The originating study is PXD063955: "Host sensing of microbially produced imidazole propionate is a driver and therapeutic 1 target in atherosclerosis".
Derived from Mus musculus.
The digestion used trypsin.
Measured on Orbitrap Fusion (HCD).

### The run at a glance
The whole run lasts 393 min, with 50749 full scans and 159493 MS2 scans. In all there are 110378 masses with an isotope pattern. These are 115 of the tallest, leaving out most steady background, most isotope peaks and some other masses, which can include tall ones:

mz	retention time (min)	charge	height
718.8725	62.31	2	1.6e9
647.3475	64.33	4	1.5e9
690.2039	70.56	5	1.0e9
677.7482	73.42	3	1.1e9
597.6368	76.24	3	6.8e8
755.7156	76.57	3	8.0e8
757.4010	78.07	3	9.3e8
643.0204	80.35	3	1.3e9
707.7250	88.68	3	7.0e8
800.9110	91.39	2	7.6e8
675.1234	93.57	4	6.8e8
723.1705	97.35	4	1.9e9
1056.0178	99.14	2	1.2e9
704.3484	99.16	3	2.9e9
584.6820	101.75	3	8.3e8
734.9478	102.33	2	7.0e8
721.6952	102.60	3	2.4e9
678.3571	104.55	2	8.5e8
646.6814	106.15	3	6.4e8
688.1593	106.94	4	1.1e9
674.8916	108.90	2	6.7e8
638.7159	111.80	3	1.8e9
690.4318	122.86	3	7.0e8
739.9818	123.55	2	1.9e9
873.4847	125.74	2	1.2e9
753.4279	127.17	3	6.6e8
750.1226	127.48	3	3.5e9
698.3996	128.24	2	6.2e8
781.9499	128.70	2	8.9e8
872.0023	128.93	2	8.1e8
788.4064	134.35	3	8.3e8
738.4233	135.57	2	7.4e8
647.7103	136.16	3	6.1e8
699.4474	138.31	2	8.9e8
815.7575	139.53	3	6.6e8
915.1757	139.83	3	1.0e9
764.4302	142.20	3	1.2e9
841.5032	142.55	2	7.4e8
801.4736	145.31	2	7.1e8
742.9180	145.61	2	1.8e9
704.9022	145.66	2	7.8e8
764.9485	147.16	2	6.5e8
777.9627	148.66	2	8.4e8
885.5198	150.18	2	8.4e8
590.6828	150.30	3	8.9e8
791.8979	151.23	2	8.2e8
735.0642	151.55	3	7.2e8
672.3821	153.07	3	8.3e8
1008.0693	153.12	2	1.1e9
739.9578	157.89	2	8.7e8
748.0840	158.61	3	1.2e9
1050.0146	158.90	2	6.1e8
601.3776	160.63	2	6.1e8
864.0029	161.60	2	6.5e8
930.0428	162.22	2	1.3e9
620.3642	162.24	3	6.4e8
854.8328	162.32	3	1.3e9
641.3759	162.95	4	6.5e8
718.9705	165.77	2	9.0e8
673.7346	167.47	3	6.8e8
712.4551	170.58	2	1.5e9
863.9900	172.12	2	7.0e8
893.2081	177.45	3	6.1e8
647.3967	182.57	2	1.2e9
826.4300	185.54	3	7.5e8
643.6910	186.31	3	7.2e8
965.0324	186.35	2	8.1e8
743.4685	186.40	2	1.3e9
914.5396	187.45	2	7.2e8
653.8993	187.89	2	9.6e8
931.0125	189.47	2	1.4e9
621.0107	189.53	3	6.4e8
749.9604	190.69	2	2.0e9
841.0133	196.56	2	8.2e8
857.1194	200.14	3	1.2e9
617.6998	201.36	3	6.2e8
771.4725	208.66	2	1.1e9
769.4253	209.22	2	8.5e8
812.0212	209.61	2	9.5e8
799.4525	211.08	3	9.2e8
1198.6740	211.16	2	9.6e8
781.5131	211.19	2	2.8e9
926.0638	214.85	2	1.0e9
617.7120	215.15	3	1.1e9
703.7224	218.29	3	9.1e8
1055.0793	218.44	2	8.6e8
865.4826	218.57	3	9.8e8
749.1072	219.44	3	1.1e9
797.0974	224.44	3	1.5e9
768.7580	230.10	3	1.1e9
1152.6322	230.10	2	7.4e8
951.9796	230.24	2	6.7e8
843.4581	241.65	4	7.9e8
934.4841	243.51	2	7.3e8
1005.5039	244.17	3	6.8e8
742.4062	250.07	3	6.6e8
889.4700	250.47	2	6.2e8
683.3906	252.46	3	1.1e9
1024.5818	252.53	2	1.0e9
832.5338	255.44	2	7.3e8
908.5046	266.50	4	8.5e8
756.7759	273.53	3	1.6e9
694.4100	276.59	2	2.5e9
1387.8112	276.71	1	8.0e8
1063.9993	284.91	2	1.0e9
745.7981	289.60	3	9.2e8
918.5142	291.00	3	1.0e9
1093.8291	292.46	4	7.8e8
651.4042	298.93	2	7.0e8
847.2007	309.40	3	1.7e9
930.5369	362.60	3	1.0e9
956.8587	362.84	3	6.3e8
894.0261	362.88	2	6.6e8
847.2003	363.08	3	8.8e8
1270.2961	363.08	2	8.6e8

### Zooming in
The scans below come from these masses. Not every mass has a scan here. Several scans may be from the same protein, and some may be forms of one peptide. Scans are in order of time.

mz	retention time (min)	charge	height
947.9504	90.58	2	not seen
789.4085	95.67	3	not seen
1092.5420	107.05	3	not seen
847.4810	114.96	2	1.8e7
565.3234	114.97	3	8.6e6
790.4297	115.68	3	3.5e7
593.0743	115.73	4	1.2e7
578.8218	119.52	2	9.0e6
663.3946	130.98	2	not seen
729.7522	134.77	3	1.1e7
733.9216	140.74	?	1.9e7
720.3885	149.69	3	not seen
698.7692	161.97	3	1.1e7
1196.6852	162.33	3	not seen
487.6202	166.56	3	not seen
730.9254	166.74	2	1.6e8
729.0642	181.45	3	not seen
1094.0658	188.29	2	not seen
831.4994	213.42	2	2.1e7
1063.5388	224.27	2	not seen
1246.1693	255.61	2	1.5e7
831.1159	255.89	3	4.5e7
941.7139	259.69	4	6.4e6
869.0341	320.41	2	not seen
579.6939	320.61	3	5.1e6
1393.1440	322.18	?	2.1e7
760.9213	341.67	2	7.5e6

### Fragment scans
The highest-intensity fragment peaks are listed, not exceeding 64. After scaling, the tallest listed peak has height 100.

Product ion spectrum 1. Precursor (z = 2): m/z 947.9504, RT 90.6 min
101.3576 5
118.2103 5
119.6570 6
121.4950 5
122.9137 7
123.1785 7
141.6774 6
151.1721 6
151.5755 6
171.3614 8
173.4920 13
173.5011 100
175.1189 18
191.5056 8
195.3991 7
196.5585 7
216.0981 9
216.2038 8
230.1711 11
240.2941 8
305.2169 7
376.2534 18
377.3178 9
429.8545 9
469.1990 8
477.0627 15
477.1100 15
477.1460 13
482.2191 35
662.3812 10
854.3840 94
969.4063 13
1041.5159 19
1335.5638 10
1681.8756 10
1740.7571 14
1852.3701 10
Proposed peptides: {"(+304.21)-AGQTTYN(+0.98)GVTDC(+57.02)FR": 0.55, "other": 0.45}
Peaks accounted for: y7 = 854.3840, y3 = 482.2191, b7 = 1041.5159, b1 = 376.2534, y1 = 175.1189, y8 = 969.4063, b4 = 662.3812, cleaved tag = 305.2169

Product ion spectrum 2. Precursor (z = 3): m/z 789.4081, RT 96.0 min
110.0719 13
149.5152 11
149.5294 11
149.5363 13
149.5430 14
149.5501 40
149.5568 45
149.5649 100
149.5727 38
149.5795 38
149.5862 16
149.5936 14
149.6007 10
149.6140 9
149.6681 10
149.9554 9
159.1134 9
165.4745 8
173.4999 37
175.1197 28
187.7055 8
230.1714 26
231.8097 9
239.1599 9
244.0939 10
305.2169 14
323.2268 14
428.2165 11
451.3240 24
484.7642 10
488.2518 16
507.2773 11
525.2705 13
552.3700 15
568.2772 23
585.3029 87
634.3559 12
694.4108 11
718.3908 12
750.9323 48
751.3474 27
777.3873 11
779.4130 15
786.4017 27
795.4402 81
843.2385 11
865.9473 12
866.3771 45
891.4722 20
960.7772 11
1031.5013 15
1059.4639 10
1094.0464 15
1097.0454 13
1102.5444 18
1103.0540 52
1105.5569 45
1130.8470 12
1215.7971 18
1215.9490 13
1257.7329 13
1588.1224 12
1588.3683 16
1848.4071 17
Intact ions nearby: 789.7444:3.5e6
Proposed peptides: {"(+304.21)-SDEDDWSK(+304.21)PLPPSER": 0.99}
Peaks accounted for: y5 = 585.3029, y7 = 795.4402, y10^2 = 750.9323, b5 = 866.3771, y1 = 175.1197, b8^2 = 786.4017, b4 = 751.3474, y5-17 = 568.2772, b10^2 = 891.4722, y4 = 488.2518, cleaved tag = 305.2169, b2 = 507.2773, b8-18^2 = 777.3873

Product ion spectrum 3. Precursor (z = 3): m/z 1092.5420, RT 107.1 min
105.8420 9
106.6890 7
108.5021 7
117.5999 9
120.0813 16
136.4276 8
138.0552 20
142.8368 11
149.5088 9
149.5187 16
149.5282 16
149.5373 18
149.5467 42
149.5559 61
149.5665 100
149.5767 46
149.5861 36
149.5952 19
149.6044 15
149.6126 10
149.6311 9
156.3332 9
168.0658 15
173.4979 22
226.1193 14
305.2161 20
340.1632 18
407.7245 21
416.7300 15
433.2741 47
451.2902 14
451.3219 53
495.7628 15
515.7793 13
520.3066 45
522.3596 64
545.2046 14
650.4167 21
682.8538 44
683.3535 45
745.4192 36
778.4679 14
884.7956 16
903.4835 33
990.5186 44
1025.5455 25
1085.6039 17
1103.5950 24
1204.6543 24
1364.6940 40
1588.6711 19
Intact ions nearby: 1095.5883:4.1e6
Proposed peptides: {"(+304.21)-QSPQSASLTFGEGTESPGGQSC(+57.02)QQAK(+304.21)": 0.99}
Peaks accounted for: y2 = 522.3596, y1 = 451.3219, b1 = 433.2741, b2 = 520.3066, y10^2 M+1 = 683.3535, b7 = 990.5186, y10^2 = 682.8538, y10 = 1364.6940, b4 = 745.4192, b6 = 903.4835, y6 = 1025.5455, b9 = 1204.6543, b8 = 1103.5950, y3 = 650.4167, cleaved tag = 305.2161, int PGGQ = 340.1632, b8-18 = 1085.6039, F immonium = 120.0813, y4 = 778.4679, int PQ = 226.1193

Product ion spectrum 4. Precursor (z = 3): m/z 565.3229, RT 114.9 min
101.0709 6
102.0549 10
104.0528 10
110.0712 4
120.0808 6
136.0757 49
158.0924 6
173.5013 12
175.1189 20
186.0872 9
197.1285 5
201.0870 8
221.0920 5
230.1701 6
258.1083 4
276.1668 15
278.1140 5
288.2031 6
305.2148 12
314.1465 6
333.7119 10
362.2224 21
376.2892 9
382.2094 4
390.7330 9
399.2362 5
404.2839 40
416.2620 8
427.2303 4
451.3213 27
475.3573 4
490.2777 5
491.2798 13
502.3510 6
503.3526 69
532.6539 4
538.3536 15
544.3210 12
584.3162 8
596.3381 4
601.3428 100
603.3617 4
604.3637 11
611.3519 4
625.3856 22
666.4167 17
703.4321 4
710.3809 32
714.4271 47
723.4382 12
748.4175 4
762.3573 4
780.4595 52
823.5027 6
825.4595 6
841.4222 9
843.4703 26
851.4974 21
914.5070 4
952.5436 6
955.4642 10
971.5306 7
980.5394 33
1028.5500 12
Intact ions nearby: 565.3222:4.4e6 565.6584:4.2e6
Proposed peptides: {"(+304.21)-VVYGGAEIGQQIR": 0.99}
Peaks accounted for: y5 = 601.3428, b2 = 503.3526, b5 = 780.4595, Y immonium = 136.0757, y6 = 714.4271, b1 = 404.2839, b7 = 980.5394, y7 = 843.4703, b6 = 851.4974, y1 = 175.1189, b3 = 666.4167, y4 = 544.3210, cleaved tag = 305.2148, b4 = 723.4382, y10 = 1028.5500, E immonium = 102.0549, int GQ = 186.0872, a1 = 376.2892, y5-17 = 584.3162, int AE = 201.0870, y3 = 416.2620, y9 = 971.5306, y7-18 = 825.4595, a6 = 823.5027, y2 = 288.2031, int GQQ = 314.1465, y1-17 = 158.0924, Q immonium = 101.0709, a7 = 952.5436, y3-17 = 399.2362, int YGG = 278.1140, int YG = 221.0920, y8 = 914.5070, a2 = 475.3573, int GAE = 258.1083, int IGQQ = 427.2303

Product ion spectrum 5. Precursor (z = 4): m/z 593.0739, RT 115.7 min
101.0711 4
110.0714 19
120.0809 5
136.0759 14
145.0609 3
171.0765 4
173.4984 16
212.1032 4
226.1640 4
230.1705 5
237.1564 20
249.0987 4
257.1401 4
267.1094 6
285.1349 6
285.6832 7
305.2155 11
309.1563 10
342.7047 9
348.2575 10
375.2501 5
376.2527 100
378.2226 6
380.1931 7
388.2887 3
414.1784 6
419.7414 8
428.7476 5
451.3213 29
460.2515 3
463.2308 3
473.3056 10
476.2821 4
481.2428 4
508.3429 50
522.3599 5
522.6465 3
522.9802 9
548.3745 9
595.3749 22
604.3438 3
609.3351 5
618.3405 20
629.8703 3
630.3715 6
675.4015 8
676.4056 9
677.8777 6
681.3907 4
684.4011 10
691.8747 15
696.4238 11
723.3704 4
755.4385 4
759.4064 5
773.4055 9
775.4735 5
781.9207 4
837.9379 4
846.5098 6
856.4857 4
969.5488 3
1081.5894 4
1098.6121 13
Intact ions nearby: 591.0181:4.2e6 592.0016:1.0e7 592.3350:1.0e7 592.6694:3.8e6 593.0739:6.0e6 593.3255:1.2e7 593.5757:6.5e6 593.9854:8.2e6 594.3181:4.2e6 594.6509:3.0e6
Proposed peptides: {"(+304.21)-APPNATLEHFYQTSGK(+304.21)": 0.99}
Peaks accounted for: b1 = 376.2527, y2 = 508.3429, y1 = 451.3213, y3 = 595.3749, b9^2 = 618.3405, H immonium = 110.0714, b10^2 = 691.8747, Y immonium = 136.0759, b8 = 1098.6121, y4 = 696.4238, cleaved tag = 305.2155, int PPN = 309.1563, b4 = 684.4011, b2 = 473.3056, a1 = 348.2575, b11^2 = 773.4055, int LEH = 380.1931, int EH = 267.1094, int EHF = 414.1784, int HF = 285.1349, b9-18^2 = 609.3351, F immonium = 120.0809, int PN = 212.1032, Q immonium = 101.0711, b6 = 856.4857, int TLEH = 481.2428, b5 = 755.4385, b8-17 = 1081.5894, y1^2 = 226.1640, int HF-28 = 257.1401, int EH-18 = 249.0987, int SG = 145.0609

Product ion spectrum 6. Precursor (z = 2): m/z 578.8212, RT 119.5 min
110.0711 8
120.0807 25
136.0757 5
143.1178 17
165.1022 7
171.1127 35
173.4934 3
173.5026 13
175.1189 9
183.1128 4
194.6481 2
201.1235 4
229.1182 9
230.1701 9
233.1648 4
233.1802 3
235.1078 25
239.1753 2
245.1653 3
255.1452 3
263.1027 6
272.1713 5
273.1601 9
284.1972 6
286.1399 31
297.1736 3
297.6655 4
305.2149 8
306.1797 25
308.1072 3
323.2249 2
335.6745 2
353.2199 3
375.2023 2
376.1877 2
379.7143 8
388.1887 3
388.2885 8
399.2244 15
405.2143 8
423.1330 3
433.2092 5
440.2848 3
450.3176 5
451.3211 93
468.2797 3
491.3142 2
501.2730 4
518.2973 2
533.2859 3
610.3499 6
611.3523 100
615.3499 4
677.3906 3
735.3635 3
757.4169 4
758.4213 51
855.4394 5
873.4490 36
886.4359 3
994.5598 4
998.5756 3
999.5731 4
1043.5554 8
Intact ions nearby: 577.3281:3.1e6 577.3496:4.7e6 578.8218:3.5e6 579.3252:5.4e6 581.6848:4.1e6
Proposed peptides: {"IGLDFC(+57.02)K(+304.21)": 0.99}
Peaks accounted for: y2 = 611.3523, y1 = 451.3211, y3 = 758.4213, y4 = 873.4490, b2 = 171.1127, int GLD = 286.1399, F immonium = 120.0807, int DF-28 = 235.1078, a2 = 143.1178, b4 = 399.2244, int LD = 229.1182, cleaved tag = 305.2149, y6 = 1043.5554, int DF = 263.1027, b3 = 284.1972, y4-18 = 855.4394, int GLDF = 433.2092, int LD-28 = 201.1235, int FC(+57.02) = 308.1072, int DFC(+57.02) = 423.1330, int LDF = 376.1877

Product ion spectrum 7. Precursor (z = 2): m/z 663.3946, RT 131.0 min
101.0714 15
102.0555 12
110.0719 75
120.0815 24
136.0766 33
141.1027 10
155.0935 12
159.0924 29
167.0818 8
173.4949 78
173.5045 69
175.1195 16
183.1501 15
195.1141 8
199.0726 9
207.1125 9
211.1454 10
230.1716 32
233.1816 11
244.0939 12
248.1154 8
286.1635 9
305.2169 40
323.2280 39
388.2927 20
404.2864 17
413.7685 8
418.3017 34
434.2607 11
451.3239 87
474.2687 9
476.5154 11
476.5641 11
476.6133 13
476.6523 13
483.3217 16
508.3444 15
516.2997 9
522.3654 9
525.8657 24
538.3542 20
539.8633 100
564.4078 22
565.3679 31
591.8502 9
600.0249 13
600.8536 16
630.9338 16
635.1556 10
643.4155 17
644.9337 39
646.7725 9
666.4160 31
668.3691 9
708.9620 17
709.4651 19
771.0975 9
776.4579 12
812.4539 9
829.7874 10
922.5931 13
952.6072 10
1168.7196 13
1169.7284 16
Proposed peptides: none found

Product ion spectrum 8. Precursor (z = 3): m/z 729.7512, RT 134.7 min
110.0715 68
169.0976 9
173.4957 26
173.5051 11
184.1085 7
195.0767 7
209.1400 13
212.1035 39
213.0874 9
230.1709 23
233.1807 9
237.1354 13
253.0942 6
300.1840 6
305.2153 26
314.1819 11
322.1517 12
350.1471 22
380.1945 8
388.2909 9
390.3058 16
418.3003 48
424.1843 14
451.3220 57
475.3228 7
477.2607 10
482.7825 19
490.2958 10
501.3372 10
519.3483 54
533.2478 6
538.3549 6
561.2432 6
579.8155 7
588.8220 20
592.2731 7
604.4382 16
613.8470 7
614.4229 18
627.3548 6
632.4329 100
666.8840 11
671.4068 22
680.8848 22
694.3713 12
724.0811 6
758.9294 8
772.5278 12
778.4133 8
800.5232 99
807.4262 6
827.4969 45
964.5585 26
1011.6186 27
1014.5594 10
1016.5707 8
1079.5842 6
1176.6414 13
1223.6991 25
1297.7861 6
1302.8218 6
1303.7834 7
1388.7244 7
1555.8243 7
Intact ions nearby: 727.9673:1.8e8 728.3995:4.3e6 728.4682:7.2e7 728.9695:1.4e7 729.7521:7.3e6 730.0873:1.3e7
Proposed peptides: {"(+304.21)-ITLPAPNPDHVGGYK(+304.21)": 0.99}
Peaks accounted for: b3 = 632.4329, b5 = 800.5232, H immonium = 110.0715, y1 = 451.3220, b2 = 519.3483, b1 = 418.3003, y5 = 827.4969, int PN = 212.1035, b7 = 1011.6186, cleaved tag = 305.2153, y6 = 964.5585, b9 = 1223.6991, int PDH = 350.1471, y3 = 671.4068, b10^2 = 680.8848, y8^2 = 588.8220, y6^2 = 482.7825, b3-18 = 614.4229, a3 = 604.4382, a1 = 390.3058, int PNPD = 424.1843, int HV = 237.1354, y8 = 1176.6414, int HV-28 = 209.1400, y10^2 = 694.3713, a5 = 772.5278, b2-18 = 501.3372, int PD = 213.0874, int PA = 169.0976, b12^2 = 758.9294, int PAPN = 380.1945, y12^2 = 778.4133, y12 = 1555.8243, y8-18^2 = 579.8155, int PN-28 = 184.1085, int PAPNPD = 592.2731, y7 = 1079.5842, prec-17^3 = 724.0811, int DH = 253.0942, int PNPDH = 561.2432

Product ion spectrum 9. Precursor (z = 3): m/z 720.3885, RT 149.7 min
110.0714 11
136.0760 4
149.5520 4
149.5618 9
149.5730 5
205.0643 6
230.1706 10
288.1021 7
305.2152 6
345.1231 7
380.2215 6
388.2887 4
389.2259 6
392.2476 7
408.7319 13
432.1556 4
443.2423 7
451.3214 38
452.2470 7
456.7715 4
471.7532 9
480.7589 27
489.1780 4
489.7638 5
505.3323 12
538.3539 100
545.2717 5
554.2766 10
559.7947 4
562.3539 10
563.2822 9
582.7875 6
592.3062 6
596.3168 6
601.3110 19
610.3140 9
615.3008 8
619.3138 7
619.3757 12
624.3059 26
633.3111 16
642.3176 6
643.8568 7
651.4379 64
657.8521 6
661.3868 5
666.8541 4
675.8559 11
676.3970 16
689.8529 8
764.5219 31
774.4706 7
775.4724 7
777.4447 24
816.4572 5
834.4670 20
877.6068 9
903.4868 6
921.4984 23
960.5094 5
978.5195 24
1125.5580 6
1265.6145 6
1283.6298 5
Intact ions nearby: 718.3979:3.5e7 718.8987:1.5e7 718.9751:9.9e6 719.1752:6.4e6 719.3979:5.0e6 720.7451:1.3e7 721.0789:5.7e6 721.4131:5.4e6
Proposed peptides: {"(+304.21)-SFFTLPC(+57.02)VSGNHGK(+304.21)": 0.65, "other": 0.35}
Peaks accounted for: y5^2 = 408.7319, H immonium = 110.0714, y6-18^2 = 443.2423, y6^2 = 452.2470, y6 = 903.4868, y4^2 = 380.2215, y5 = 816.4572

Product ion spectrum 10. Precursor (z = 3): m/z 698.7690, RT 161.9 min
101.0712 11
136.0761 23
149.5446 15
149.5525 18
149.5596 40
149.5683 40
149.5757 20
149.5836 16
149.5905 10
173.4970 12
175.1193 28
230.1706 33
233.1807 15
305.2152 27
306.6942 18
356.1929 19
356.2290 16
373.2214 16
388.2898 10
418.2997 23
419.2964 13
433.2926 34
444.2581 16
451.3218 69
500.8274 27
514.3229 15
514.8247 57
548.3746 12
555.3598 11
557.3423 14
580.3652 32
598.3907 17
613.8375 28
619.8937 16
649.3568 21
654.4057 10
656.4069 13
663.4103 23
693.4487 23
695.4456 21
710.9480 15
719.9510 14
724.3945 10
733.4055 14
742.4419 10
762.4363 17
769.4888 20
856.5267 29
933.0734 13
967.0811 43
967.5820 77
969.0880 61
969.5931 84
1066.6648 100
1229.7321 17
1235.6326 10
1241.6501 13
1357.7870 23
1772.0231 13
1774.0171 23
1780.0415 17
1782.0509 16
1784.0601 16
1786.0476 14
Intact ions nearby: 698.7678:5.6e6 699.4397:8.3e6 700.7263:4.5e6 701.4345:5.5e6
Proposed peptides: {"(+304.21)-K(+304.21)QYPISLVLAPTR": 0.99}
Peaks accounted for: y10 = 1066.6648, b3^2 = 514.8247, b2^2 = 433.2926, y8 = 856.5267, y1 = 175.1193, cleaved tag = 305.2152, Y immonium = 136.0761, b6^2 = 663.4103, y12 = 1357.7870, y7 = 769.4888, y3-17 = 356.1929, y11 = 1229.7321, y3 = 373.2214, b5^2 = 619.8937, y10^3 = 356.2290, y4 = 444.2581, b7-18^2 = 710.9480, y5 = 557.3423, b7^2 = 719.9510, y6 = 656.4069, Q immonium = 101.0712, b6-18^2 = 654.4057

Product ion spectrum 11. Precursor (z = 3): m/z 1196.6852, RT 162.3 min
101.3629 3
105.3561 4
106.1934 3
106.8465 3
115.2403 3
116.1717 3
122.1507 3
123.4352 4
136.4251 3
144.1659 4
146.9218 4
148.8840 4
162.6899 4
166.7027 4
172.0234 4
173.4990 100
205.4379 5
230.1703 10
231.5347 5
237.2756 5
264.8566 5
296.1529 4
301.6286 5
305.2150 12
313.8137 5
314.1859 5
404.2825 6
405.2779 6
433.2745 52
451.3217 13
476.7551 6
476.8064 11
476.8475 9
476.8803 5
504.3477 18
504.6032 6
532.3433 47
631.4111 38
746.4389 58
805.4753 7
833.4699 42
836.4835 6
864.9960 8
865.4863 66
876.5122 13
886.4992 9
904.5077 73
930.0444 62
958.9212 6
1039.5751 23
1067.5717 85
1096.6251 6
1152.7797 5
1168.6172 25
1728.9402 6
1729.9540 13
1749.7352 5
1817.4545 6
Proposed peptides: no reliable match

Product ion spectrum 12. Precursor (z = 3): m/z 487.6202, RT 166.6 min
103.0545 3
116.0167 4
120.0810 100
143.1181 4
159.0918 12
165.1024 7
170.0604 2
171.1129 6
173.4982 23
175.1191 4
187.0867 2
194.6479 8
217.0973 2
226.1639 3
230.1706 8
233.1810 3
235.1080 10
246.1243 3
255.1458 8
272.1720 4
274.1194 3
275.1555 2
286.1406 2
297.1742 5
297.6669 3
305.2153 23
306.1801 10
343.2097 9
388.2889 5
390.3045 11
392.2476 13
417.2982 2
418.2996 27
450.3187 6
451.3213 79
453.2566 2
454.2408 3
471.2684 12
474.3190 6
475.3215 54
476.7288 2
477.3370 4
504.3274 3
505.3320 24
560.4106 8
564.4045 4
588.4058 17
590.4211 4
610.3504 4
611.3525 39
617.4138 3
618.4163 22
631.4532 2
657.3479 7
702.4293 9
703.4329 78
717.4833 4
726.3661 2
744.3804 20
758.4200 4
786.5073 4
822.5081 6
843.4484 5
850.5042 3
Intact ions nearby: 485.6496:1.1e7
Relative to scan 6, this peptide measures about 304.21 Da heavier. The peaks in common include scan 6's y1, y2 and y3. Shifted by that mass: scan 6's b2 to 475.3215, b3 to 588.4058, b4 to 703.4329.
Proposed peptides: {"(+304.21)-IGLDFC(+57.02)K(+304.21)": 0.99}
Peaks accounted for: F immonium = 120.0810, y1 = 451.3213, b4 = 703.4329, b2 = 475.3215, y2 = 611.3525, b1 = 418.2996, cleaved tag = 305.2153, b3 = 588.4058, a1 = 390.3045, y2^2 = 306.1801, a3 = 560.4106, int GL = 171.1129, a5 = 822.5081, y3 = 758.4200, int GL-28 = 143.1181, y2-17^2 = 297.6669, y1^2 = 226.1639, b5 = 850.5042, int GLD = 286.1406

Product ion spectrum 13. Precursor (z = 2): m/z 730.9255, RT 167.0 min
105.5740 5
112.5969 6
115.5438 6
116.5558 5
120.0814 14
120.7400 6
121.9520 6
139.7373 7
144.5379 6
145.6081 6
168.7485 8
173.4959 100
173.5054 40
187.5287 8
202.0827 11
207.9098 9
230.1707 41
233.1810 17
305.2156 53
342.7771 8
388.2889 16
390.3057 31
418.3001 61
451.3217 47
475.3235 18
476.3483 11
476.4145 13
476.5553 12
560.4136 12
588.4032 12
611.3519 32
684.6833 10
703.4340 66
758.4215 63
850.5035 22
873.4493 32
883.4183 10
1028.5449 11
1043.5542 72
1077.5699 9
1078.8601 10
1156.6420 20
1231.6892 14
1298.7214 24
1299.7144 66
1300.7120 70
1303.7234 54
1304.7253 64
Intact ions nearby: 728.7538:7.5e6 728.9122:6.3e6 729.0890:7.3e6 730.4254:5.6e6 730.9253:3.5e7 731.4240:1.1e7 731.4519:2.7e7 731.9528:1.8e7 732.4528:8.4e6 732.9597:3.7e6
Same neutral mass as scan 12, at another charge and at about the same time. Recurring here: that scan's b1, b2, b3, b4, b5, y1, y2 and y3.
Proposed peptides: {"(+304.21)-IGLDFC(+57.02)K(+304.21)": 0.99}
Peaks accounted for: y6 = 1043.5542, b4 = 703.4340, y3 = 758.4215, b1 = 418.3001, cleaved tag = 305.2156, y1 = 451.3217, y2 = 611.3519, y4 = 873.4493, a1 = 390.3057, b5 = 850.5035, b2 = 475.3235, F immonium = 120.0814, a3 = 560.4136, b3 = 588.4032

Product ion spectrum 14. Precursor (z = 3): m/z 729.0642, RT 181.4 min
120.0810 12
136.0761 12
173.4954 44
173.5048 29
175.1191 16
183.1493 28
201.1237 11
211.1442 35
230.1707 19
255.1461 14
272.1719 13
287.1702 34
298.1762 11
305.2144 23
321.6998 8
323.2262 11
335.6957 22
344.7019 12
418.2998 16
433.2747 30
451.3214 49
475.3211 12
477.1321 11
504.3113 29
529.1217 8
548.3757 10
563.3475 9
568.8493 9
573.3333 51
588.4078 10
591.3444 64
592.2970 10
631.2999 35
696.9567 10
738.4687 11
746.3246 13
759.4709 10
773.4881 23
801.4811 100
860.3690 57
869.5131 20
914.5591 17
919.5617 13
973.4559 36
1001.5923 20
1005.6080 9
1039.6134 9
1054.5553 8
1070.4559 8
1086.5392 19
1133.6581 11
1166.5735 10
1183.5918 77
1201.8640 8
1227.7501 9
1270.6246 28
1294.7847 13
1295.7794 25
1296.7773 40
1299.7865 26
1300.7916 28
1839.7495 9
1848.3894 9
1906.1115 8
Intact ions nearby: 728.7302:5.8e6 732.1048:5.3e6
Proposed peptides: {"(+304.21)-QASPLISPLLNDQAC(+57.02)PR with an M+1 precursor": 0.99}
Peaks accounted for: b5 = 801.4811, y10 = 1183.5918, b3 = 591.3444, y7 = 860.3690, b3-18 = 573.3333, y8 = 973.4559, y5 = 631.2999, int PL = 211.1442, b1 = 433.2747, b2 = 504.3113, y11 = 1270.6246, int PL-28 = 183.1493, cleaved tag = 305.2144, a5 = 773.4881, b7 = 1001.5923, y9 = 1086.5392, b6 = 914.5591, y1 = 175.1191, y2-17 = 255.1461, y2 = 272.1719, y6 = 746.3246, int SPL = 298.1762, int IS = 201.1237, y10^2 = 592.2970, y10-17 = 1166.5735, a3 = 563.3475

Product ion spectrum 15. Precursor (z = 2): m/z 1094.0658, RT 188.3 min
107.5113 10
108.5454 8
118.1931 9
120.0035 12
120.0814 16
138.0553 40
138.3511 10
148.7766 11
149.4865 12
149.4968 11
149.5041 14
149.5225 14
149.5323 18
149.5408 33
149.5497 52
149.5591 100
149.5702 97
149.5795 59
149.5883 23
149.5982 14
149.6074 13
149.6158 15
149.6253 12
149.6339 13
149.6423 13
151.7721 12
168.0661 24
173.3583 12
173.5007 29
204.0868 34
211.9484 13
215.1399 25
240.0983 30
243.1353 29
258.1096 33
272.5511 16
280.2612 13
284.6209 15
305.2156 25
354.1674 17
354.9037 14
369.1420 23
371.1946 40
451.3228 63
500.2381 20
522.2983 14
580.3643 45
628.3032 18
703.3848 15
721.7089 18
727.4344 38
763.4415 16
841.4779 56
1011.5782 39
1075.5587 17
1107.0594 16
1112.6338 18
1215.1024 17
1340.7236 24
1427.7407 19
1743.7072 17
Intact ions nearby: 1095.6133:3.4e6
Proposed peptides: {"LEQELFSGGNTGINFEK(+304.21)": 0.99}
Peaks accounted for: y1 = 451.3228, y4 = 841.4779, y2 = 580.3643, b3 = 371.1946, y6 = 1011.5782, y3 = 727.4344, b2 = 243.1353, cleaved tag = 305.2156, a2 = 215.1399, y10 = 1340.7236, b4 = 500.2381, y11 = 1427.7407, y7 = 1112.6338, b3-17 = 354.1674, F immonium = 120.0814

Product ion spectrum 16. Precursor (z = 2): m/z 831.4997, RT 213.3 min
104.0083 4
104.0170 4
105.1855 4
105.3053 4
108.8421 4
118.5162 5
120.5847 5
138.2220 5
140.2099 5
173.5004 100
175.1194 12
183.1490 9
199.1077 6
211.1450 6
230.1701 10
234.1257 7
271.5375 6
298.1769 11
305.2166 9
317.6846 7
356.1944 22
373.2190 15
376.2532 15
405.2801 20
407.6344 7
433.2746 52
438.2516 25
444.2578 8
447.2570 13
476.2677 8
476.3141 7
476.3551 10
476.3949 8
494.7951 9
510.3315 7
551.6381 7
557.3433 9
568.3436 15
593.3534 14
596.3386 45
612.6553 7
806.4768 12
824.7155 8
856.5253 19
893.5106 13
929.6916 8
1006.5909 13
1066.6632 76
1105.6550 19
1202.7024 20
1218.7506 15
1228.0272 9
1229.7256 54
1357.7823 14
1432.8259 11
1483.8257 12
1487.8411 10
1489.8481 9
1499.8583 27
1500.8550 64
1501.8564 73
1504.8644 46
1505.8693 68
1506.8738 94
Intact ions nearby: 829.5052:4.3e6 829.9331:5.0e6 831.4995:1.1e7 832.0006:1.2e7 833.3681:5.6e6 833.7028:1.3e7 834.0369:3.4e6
Against scan 10, this peptide measures about 432.30 Da lighter. Recurring here: that scan's y1, y3, y4, y5, y8, y10 and y11.
Proposed peptides: {"(+304.21)-QYPISLVLAPTR": 0.99}
Peaks accounted for: y10 = 1066.6632, y11 = 1229.7256, b1 = 433.2746, b2 = 596.3386, y3-17 = 356.1944, a1 = 405.2801, b7 = 1105.6550, y8 = 856.5253, b8 = 1218.7506, a2 = 568.3436, y3 = 373.2190, b5 = 893.5106, b6 = 1006.5909, y1 = 175.1194, b4 = 806.4768, int PIS = 298.1769, y5 = 557.3433, cleaved tag = 305.2166, y4 = 444.2578, int PISLV = 510.3315

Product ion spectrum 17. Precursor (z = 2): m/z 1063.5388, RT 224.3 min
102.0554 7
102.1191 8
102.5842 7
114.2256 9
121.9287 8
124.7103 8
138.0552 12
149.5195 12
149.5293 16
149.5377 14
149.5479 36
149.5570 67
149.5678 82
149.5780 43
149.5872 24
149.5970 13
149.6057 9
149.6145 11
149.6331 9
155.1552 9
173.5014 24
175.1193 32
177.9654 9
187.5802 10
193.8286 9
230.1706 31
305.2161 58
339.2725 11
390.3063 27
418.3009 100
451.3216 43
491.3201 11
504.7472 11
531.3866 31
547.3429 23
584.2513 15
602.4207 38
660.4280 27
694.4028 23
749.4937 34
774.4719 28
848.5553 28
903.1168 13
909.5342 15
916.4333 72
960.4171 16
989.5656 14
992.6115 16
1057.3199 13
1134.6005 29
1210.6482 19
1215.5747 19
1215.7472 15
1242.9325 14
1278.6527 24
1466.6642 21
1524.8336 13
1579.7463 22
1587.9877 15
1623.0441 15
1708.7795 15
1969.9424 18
Proposed peptides: {"(+304.21)-LELNYC(+57.02)IPMGVQGGDR": 0.90}
Peaks accounted for: b1 = 418.3009, y9 = 916.4333, cleaved tag = 305.2161, y1 = 175.1193, b4 = 774.4719, a1 = 390.3063, b3 = 660.4280, b2 = 547.3429, y14 = 1579.7463, y13 = 1466.6642, b7 = 1210.6482, y15 = 1708.7795, E immonium = 102.0554

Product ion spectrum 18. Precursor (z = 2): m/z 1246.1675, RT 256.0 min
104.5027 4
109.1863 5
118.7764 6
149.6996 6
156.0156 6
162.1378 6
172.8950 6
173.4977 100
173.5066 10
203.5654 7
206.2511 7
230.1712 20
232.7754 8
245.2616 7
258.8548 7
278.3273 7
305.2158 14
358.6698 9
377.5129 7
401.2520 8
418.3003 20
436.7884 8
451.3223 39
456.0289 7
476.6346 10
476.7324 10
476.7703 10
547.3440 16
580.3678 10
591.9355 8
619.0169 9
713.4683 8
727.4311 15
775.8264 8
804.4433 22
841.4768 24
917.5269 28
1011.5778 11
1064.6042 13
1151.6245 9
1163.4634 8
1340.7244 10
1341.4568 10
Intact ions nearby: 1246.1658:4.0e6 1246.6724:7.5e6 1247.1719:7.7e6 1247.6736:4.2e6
Relative to scan 15, this peptide measures about 304.20 Da heavier. Recurring here: scan 15's y1, y2, y3, y4, y6 and y10. Moved by the same mass: that scan's b2 to 547.3440, b4 to 804.4433.
Proposed peptides: {"(+304.21)-LEQELFSGGNTGINFEK(+304.21)": 0.99}
Peaks accounted for: y1 = 451.3223, b5 = 917.5269, y4 = 841.4768, b4 = 804.4433, b1 = 418.3003, b2 = 547.3440, y3 = 727.4311, cleaved tag = 305.2158, b6 = 1064.6042, y6 = 1011.5778, y2 = 580.3678, y10 = 1340.7244, b7 = 1151.6245

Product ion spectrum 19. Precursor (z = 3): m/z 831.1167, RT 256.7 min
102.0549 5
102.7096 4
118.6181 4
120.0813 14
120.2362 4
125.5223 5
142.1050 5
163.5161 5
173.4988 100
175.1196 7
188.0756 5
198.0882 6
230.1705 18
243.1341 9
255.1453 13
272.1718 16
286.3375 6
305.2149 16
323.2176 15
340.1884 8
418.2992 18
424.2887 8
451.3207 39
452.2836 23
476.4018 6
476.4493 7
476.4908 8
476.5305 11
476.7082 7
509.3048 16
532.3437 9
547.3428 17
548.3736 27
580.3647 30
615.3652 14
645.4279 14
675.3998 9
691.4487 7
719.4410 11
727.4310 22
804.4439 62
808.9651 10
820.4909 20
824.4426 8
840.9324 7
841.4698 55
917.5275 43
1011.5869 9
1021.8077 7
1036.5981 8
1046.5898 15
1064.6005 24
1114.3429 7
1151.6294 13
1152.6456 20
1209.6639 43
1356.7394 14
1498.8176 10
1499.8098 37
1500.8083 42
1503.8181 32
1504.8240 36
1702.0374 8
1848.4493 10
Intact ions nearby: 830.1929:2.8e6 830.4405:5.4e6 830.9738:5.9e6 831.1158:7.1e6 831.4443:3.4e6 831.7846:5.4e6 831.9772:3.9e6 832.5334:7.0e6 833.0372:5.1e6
The same neutral mass as scan 18, at another charge. Recurring here: that scan's b5, b6, b7, y1, y2, y3, y4 and y6.
Proposed peptides: {"(+304.21)-LEQELFSGGNTGINFEK(+304.21)": 0.99}
Peaks accounted for: b4 = 804.4439, y4 = 841.4698, b5 = 917.5275, y1 = 451.3207, y2 = 580.3647, b6 = 1064.6005, y3 = 727.4310, b1 = 418.2992, b2 = 547.3428, cleaved tag = 305.2149, b6-18 = 1046.5898, F immonium = 120.0813, b7 = 1151.6294, y6 = 1011.5869, b3 = 675.3998, y4-17 = 824.4426, a6 = 1036.5981, E immonium = 102.0549

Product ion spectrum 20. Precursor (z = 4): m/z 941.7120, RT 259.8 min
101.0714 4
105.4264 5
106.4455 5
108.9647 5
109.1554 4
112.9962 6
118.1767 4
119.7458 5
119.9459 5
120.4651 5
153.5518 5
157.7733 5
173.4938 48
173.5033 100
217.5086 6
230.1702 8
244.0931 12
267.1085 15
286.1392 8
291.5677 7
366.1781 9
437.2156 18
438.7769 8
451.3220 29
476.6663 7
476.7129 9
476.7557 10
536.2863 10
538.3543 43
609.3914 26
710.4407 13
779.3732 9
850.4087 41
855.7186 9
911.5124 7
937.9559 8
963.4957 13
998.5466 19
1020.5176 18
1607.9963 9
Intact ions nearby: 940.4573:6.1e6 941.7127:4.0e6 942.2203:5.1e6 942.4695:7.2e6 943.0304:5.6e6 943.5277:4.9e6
Proposed peptides: {"(+42.01)-SHVAVENALGLDQQFAGLDLNSSDNQSGGSTASK(+304.21)": 0.90}
Peaks accounted for: y2 = 538.3543, b8 = 850.4087, y1 = 451.3220, y3 = 609.3914, y8 = 998.5466, b4 = 437.2156, b10 = 1020.5176, b2 = 267.1085, y4 = 710.4407, b9 = 963.4957, int EN = 244.0931, b5 = 536.2863, b3 = 366.1781, b7 = 779.3732, int GLD = 286.1392, y7 = 911.5124, Q immonium = 101.0714

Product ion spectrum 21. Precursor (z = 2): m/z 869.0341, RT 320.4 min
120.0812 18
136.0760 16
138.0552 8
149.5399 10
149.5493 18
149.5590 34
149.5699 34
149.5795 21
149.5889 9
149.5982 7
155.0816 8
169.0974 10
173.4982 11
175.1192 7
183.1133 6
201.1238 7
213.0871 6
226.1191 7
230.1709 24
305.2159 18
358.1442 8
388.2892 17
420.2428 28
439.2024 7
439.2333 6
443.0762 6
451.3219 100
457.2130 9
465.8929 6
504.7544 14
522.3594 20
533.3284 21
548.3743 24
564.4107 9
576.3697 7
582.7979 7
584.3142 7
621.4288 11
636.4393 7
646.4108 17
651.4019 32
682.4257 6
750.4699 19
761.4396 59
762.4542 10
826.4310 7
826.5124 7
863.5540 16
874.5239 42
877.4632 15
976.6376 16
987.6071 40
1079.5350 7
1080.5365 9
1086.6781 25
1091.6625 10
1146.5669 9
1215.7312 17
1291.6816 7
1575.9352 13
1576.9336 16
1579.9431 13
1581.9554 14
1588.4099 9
Proposed peptides: {"(+304.21)-DLLDLLVEAK(+304.21)": 0.99}
Peaks accounted for: y1 = 451.3219, b4 = 761.4396, b5 = 874.5239, b6 = 987.6071, y3 = 651.4019, b1 = 420.2428, b7 = 1086.6781, b2 = 533.3284, y2 = 522.3594, y4 = 750.4699, cleaved tag = 305.2159, b3 = 646.4108, y5 = 863.5540, y6 = 976.6376, y7 = 1091.6625

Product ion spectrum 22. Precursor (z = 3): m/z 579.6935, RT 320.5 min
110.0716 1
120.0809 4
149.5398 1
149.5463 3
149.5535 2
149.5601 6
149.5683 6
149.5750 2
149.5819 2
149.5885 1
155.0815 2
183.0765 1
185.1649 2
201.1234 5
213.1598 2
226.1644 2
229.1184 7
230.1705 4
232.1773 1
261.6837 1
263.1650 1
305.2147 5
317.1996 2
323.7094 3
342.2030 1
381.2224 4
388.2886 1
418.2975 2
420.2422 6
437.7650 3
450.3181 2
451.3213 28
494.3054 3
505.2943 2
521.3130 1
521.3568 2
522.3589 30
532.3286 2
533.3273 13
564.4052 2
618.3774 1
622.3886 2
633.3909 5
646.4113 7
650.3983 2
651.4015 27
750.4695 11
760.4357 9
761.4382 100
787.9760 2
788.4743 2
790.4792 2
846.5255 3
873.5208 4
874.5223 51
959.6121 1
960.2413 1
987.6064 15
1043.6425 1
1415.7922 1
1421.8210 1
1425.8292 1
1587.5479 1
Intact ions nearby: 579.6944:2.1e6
Same neutral mass as scan 21, in a different charge state and at about the same time. The peaks in common include scan 21's b3, b4, b5, b6, y1, y2, y3 and y4.
Proposed peptides: {"(+304.21)-DLLDLLVEAK(+304.21)": 0.99}
Peaks accounted for: b4 = 761.4382, b5 = 874.5223, y2 = 522.3589, y1 = 451.3213, y3 = 651.4015, b6 = 987.6064, b2 = 533.3273, y4 = 750.4695, b3 = 646.4113, int LD = 229.1184, b1 = 420.2422, y3-18 = 633.3909, int LD-28 = 201.1234, cleaved tag = 305.2147, y5-17 = 846.5255, int LV-28 = 185.1649, y1^2 = 226.1644, y3-18^2 = 317.1996, int LV = 213.1598, int LLD = 342.2030, y2^2 = 261.6837, y6-17 = 959.6121

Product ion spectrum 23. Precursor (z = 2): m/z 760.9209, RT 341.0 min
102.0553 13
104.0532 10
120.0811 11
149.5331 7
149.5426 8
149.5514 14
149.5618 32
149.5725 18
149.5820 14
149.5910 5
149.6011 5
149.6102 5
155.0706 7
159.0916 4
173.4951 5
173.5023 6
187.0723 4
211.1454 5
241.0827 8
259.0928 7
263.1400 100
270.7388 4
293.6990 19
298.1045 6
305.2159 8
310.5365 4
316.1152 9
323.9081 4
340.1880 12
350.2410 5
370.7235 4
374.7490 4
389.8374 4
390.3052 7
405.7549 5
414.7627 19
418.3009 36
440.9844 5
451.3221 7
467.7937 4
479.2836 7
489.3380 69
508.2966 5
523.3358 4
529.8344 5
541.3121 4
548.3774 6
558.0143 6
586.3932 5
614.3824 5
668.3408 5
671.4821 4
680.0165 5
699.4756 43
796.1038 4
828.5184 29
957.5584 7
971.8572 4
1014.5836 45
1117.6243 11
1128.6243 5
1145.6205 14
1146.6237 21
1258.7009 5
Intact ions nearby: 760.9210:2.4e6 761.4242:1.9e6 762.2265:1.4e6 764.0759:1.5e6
Proposed peptides: {"(+304.21)-IAPLEEGMLPF": 0.99}
Peaks accounted for: y2 = 263.1400, b2 = 489.3380, b7 = 1014.5836, b4 = 699.4756, b1 = 418.3009, b5 = 828.5184, b8 = 1145.6205, E immonium = 102.0553, int PLE = 340.1880, a8 = 1117.6243, F immonium = 120.0811, M immonium = 104.0532, int EEG = 316.1152, int EE-18 = 241.0827, cleaved tag = 305.2159, b6 = 957.5584, a1 = 390.3052, int EE = 259.0928, int EEG-18 = 298.1045, b9 = 1258.7009, int PL = 211.1454, b3 = 586.3932, a4 = 671.4821, int EG = 187.0723

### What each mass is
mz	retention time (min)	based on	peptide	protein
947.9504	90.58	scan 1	(+304.21)-AGQTTYN(+0.98)GVTDC(+57.02)FR (uncertain)	Slc25a13, if the peptide is right
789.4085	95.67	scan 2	(+304.21)-SDEDDWSK(+304.21)PLPPSER	Ddx3x (or a close relative)
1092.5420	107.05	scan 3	(+304.21)-QSPQSASLTFGEGTESPGGQSC(+57.02)QQAK(+304.21)	Farp1
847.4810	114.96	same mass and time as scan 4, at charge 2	(+304.21)-VVYGGAEIGQQIR	Ddx3x
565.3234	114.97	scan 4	(+304.21)-VVYGGAEIGQQIR	Ddx3x
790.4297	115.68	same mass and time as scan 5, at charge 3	(+304.21)-APPNATLEHFYQTSGK(+304.21)	Cers2
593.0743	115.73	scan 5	(+304.21)-APPNATLEHFYQTSGK(+304.21)	Cers2
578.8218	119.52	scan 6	IGLDFC(+57.02)K(+304.21)	Ddx3x (or a close relative)
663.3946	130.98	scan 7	unknown	-
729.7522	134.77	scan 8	(+304.21)-ITLPAPNPDHVGGYK(+304.21)	Slc25a13
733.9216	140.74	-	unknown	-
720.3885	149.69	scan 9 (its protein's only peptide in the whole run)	(+304.21)-SFFTLPC(+57.02)VSGNHGK(+304.21) (uncertain)	Copz1, if the peptide is right (rests on one peptide)
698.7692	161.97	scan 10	(+304.21)-K(+304.21)QYPISLVLAPTR	Ddx3x (or a close relative)
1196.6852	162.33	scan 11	unknown	-
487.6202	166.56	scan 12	(+304.21)-IGLDFC(+57.02)K(+304.21)	Ddx3x (or a close relative)
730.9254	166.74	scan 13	(+304.21)-IGLDFC(+57.02)K(+304.21)	Ddx3x (or a close relative)
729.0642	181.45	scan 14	(+304.21)-QASPLISPLLNDQAC(+57.02)PR with an M+1 precursor	Farp1
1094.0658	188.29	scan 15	LEQELFSGGNTGINFEK(+304.21)	Ddx3x (or a close relative)
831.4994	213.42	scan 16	(+304.21)-QYPISLVLAPTR	Ddx3x (or a close relative)
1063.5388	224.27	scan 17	(+304.21)-LELNYC(+57.02)IPMGVQGGDR	Samm50
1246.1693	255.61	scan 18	(+304.21)-LEQELFSGGNTGINFEK(+304.21)	Ddx3x (or a close relative)
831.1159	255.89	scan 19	(+304.21)-LEQELFSGGNTGINFEK(+304.21)	Ddx3x (or a close relative)
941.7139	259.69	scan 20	(+42.01)-SHVAVENALGLDQQFAGLDLNSSDNQSGGSTASK(+304.21)	Ddx3x
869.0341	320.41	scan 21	(+304.21)-DLLDLLVEAK(+304.21)	Ddx3x (or a close relative)
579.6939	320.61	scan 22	(+304.21)-DLLDLLVEAK(+304.21)	Ddx3x (or a close relative)
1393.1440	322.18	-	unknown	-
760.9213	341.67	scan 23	(+304.21)-IAPLEEGMLPF	Slc25a13

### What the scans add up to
- Scans 2, 4, 6, 10, 12, 13, 15, 16, 18, 19, 20, 21 and 22: 8 peptides of ATP-dependent RNA helicase DDX3X (Ddx3x, Q62167). These scans cover residues 2-35, 131-162, 264-276, 299-311, 336-342 and 555-564 of its 662 residues. 6 of the peptides could also come from a close relative.
- Scans 3 and 14: 2 peptides of FERM, ARHGEF and pleckstrin domain-containing protein 1 (Farp1, F8VPU2). These scans cover residues 388-413 and 510-526 of its 1048 residues.
- Scans 8 and 23: 2 peptides of Electrogenic aspartate/glutamate antiporter SLC25A13, mitochondrial (Slc25a13, Q9QXX4). These scans cover residues 293-303 and 628-642 of its 676 residues. Scan 1 may belong here too.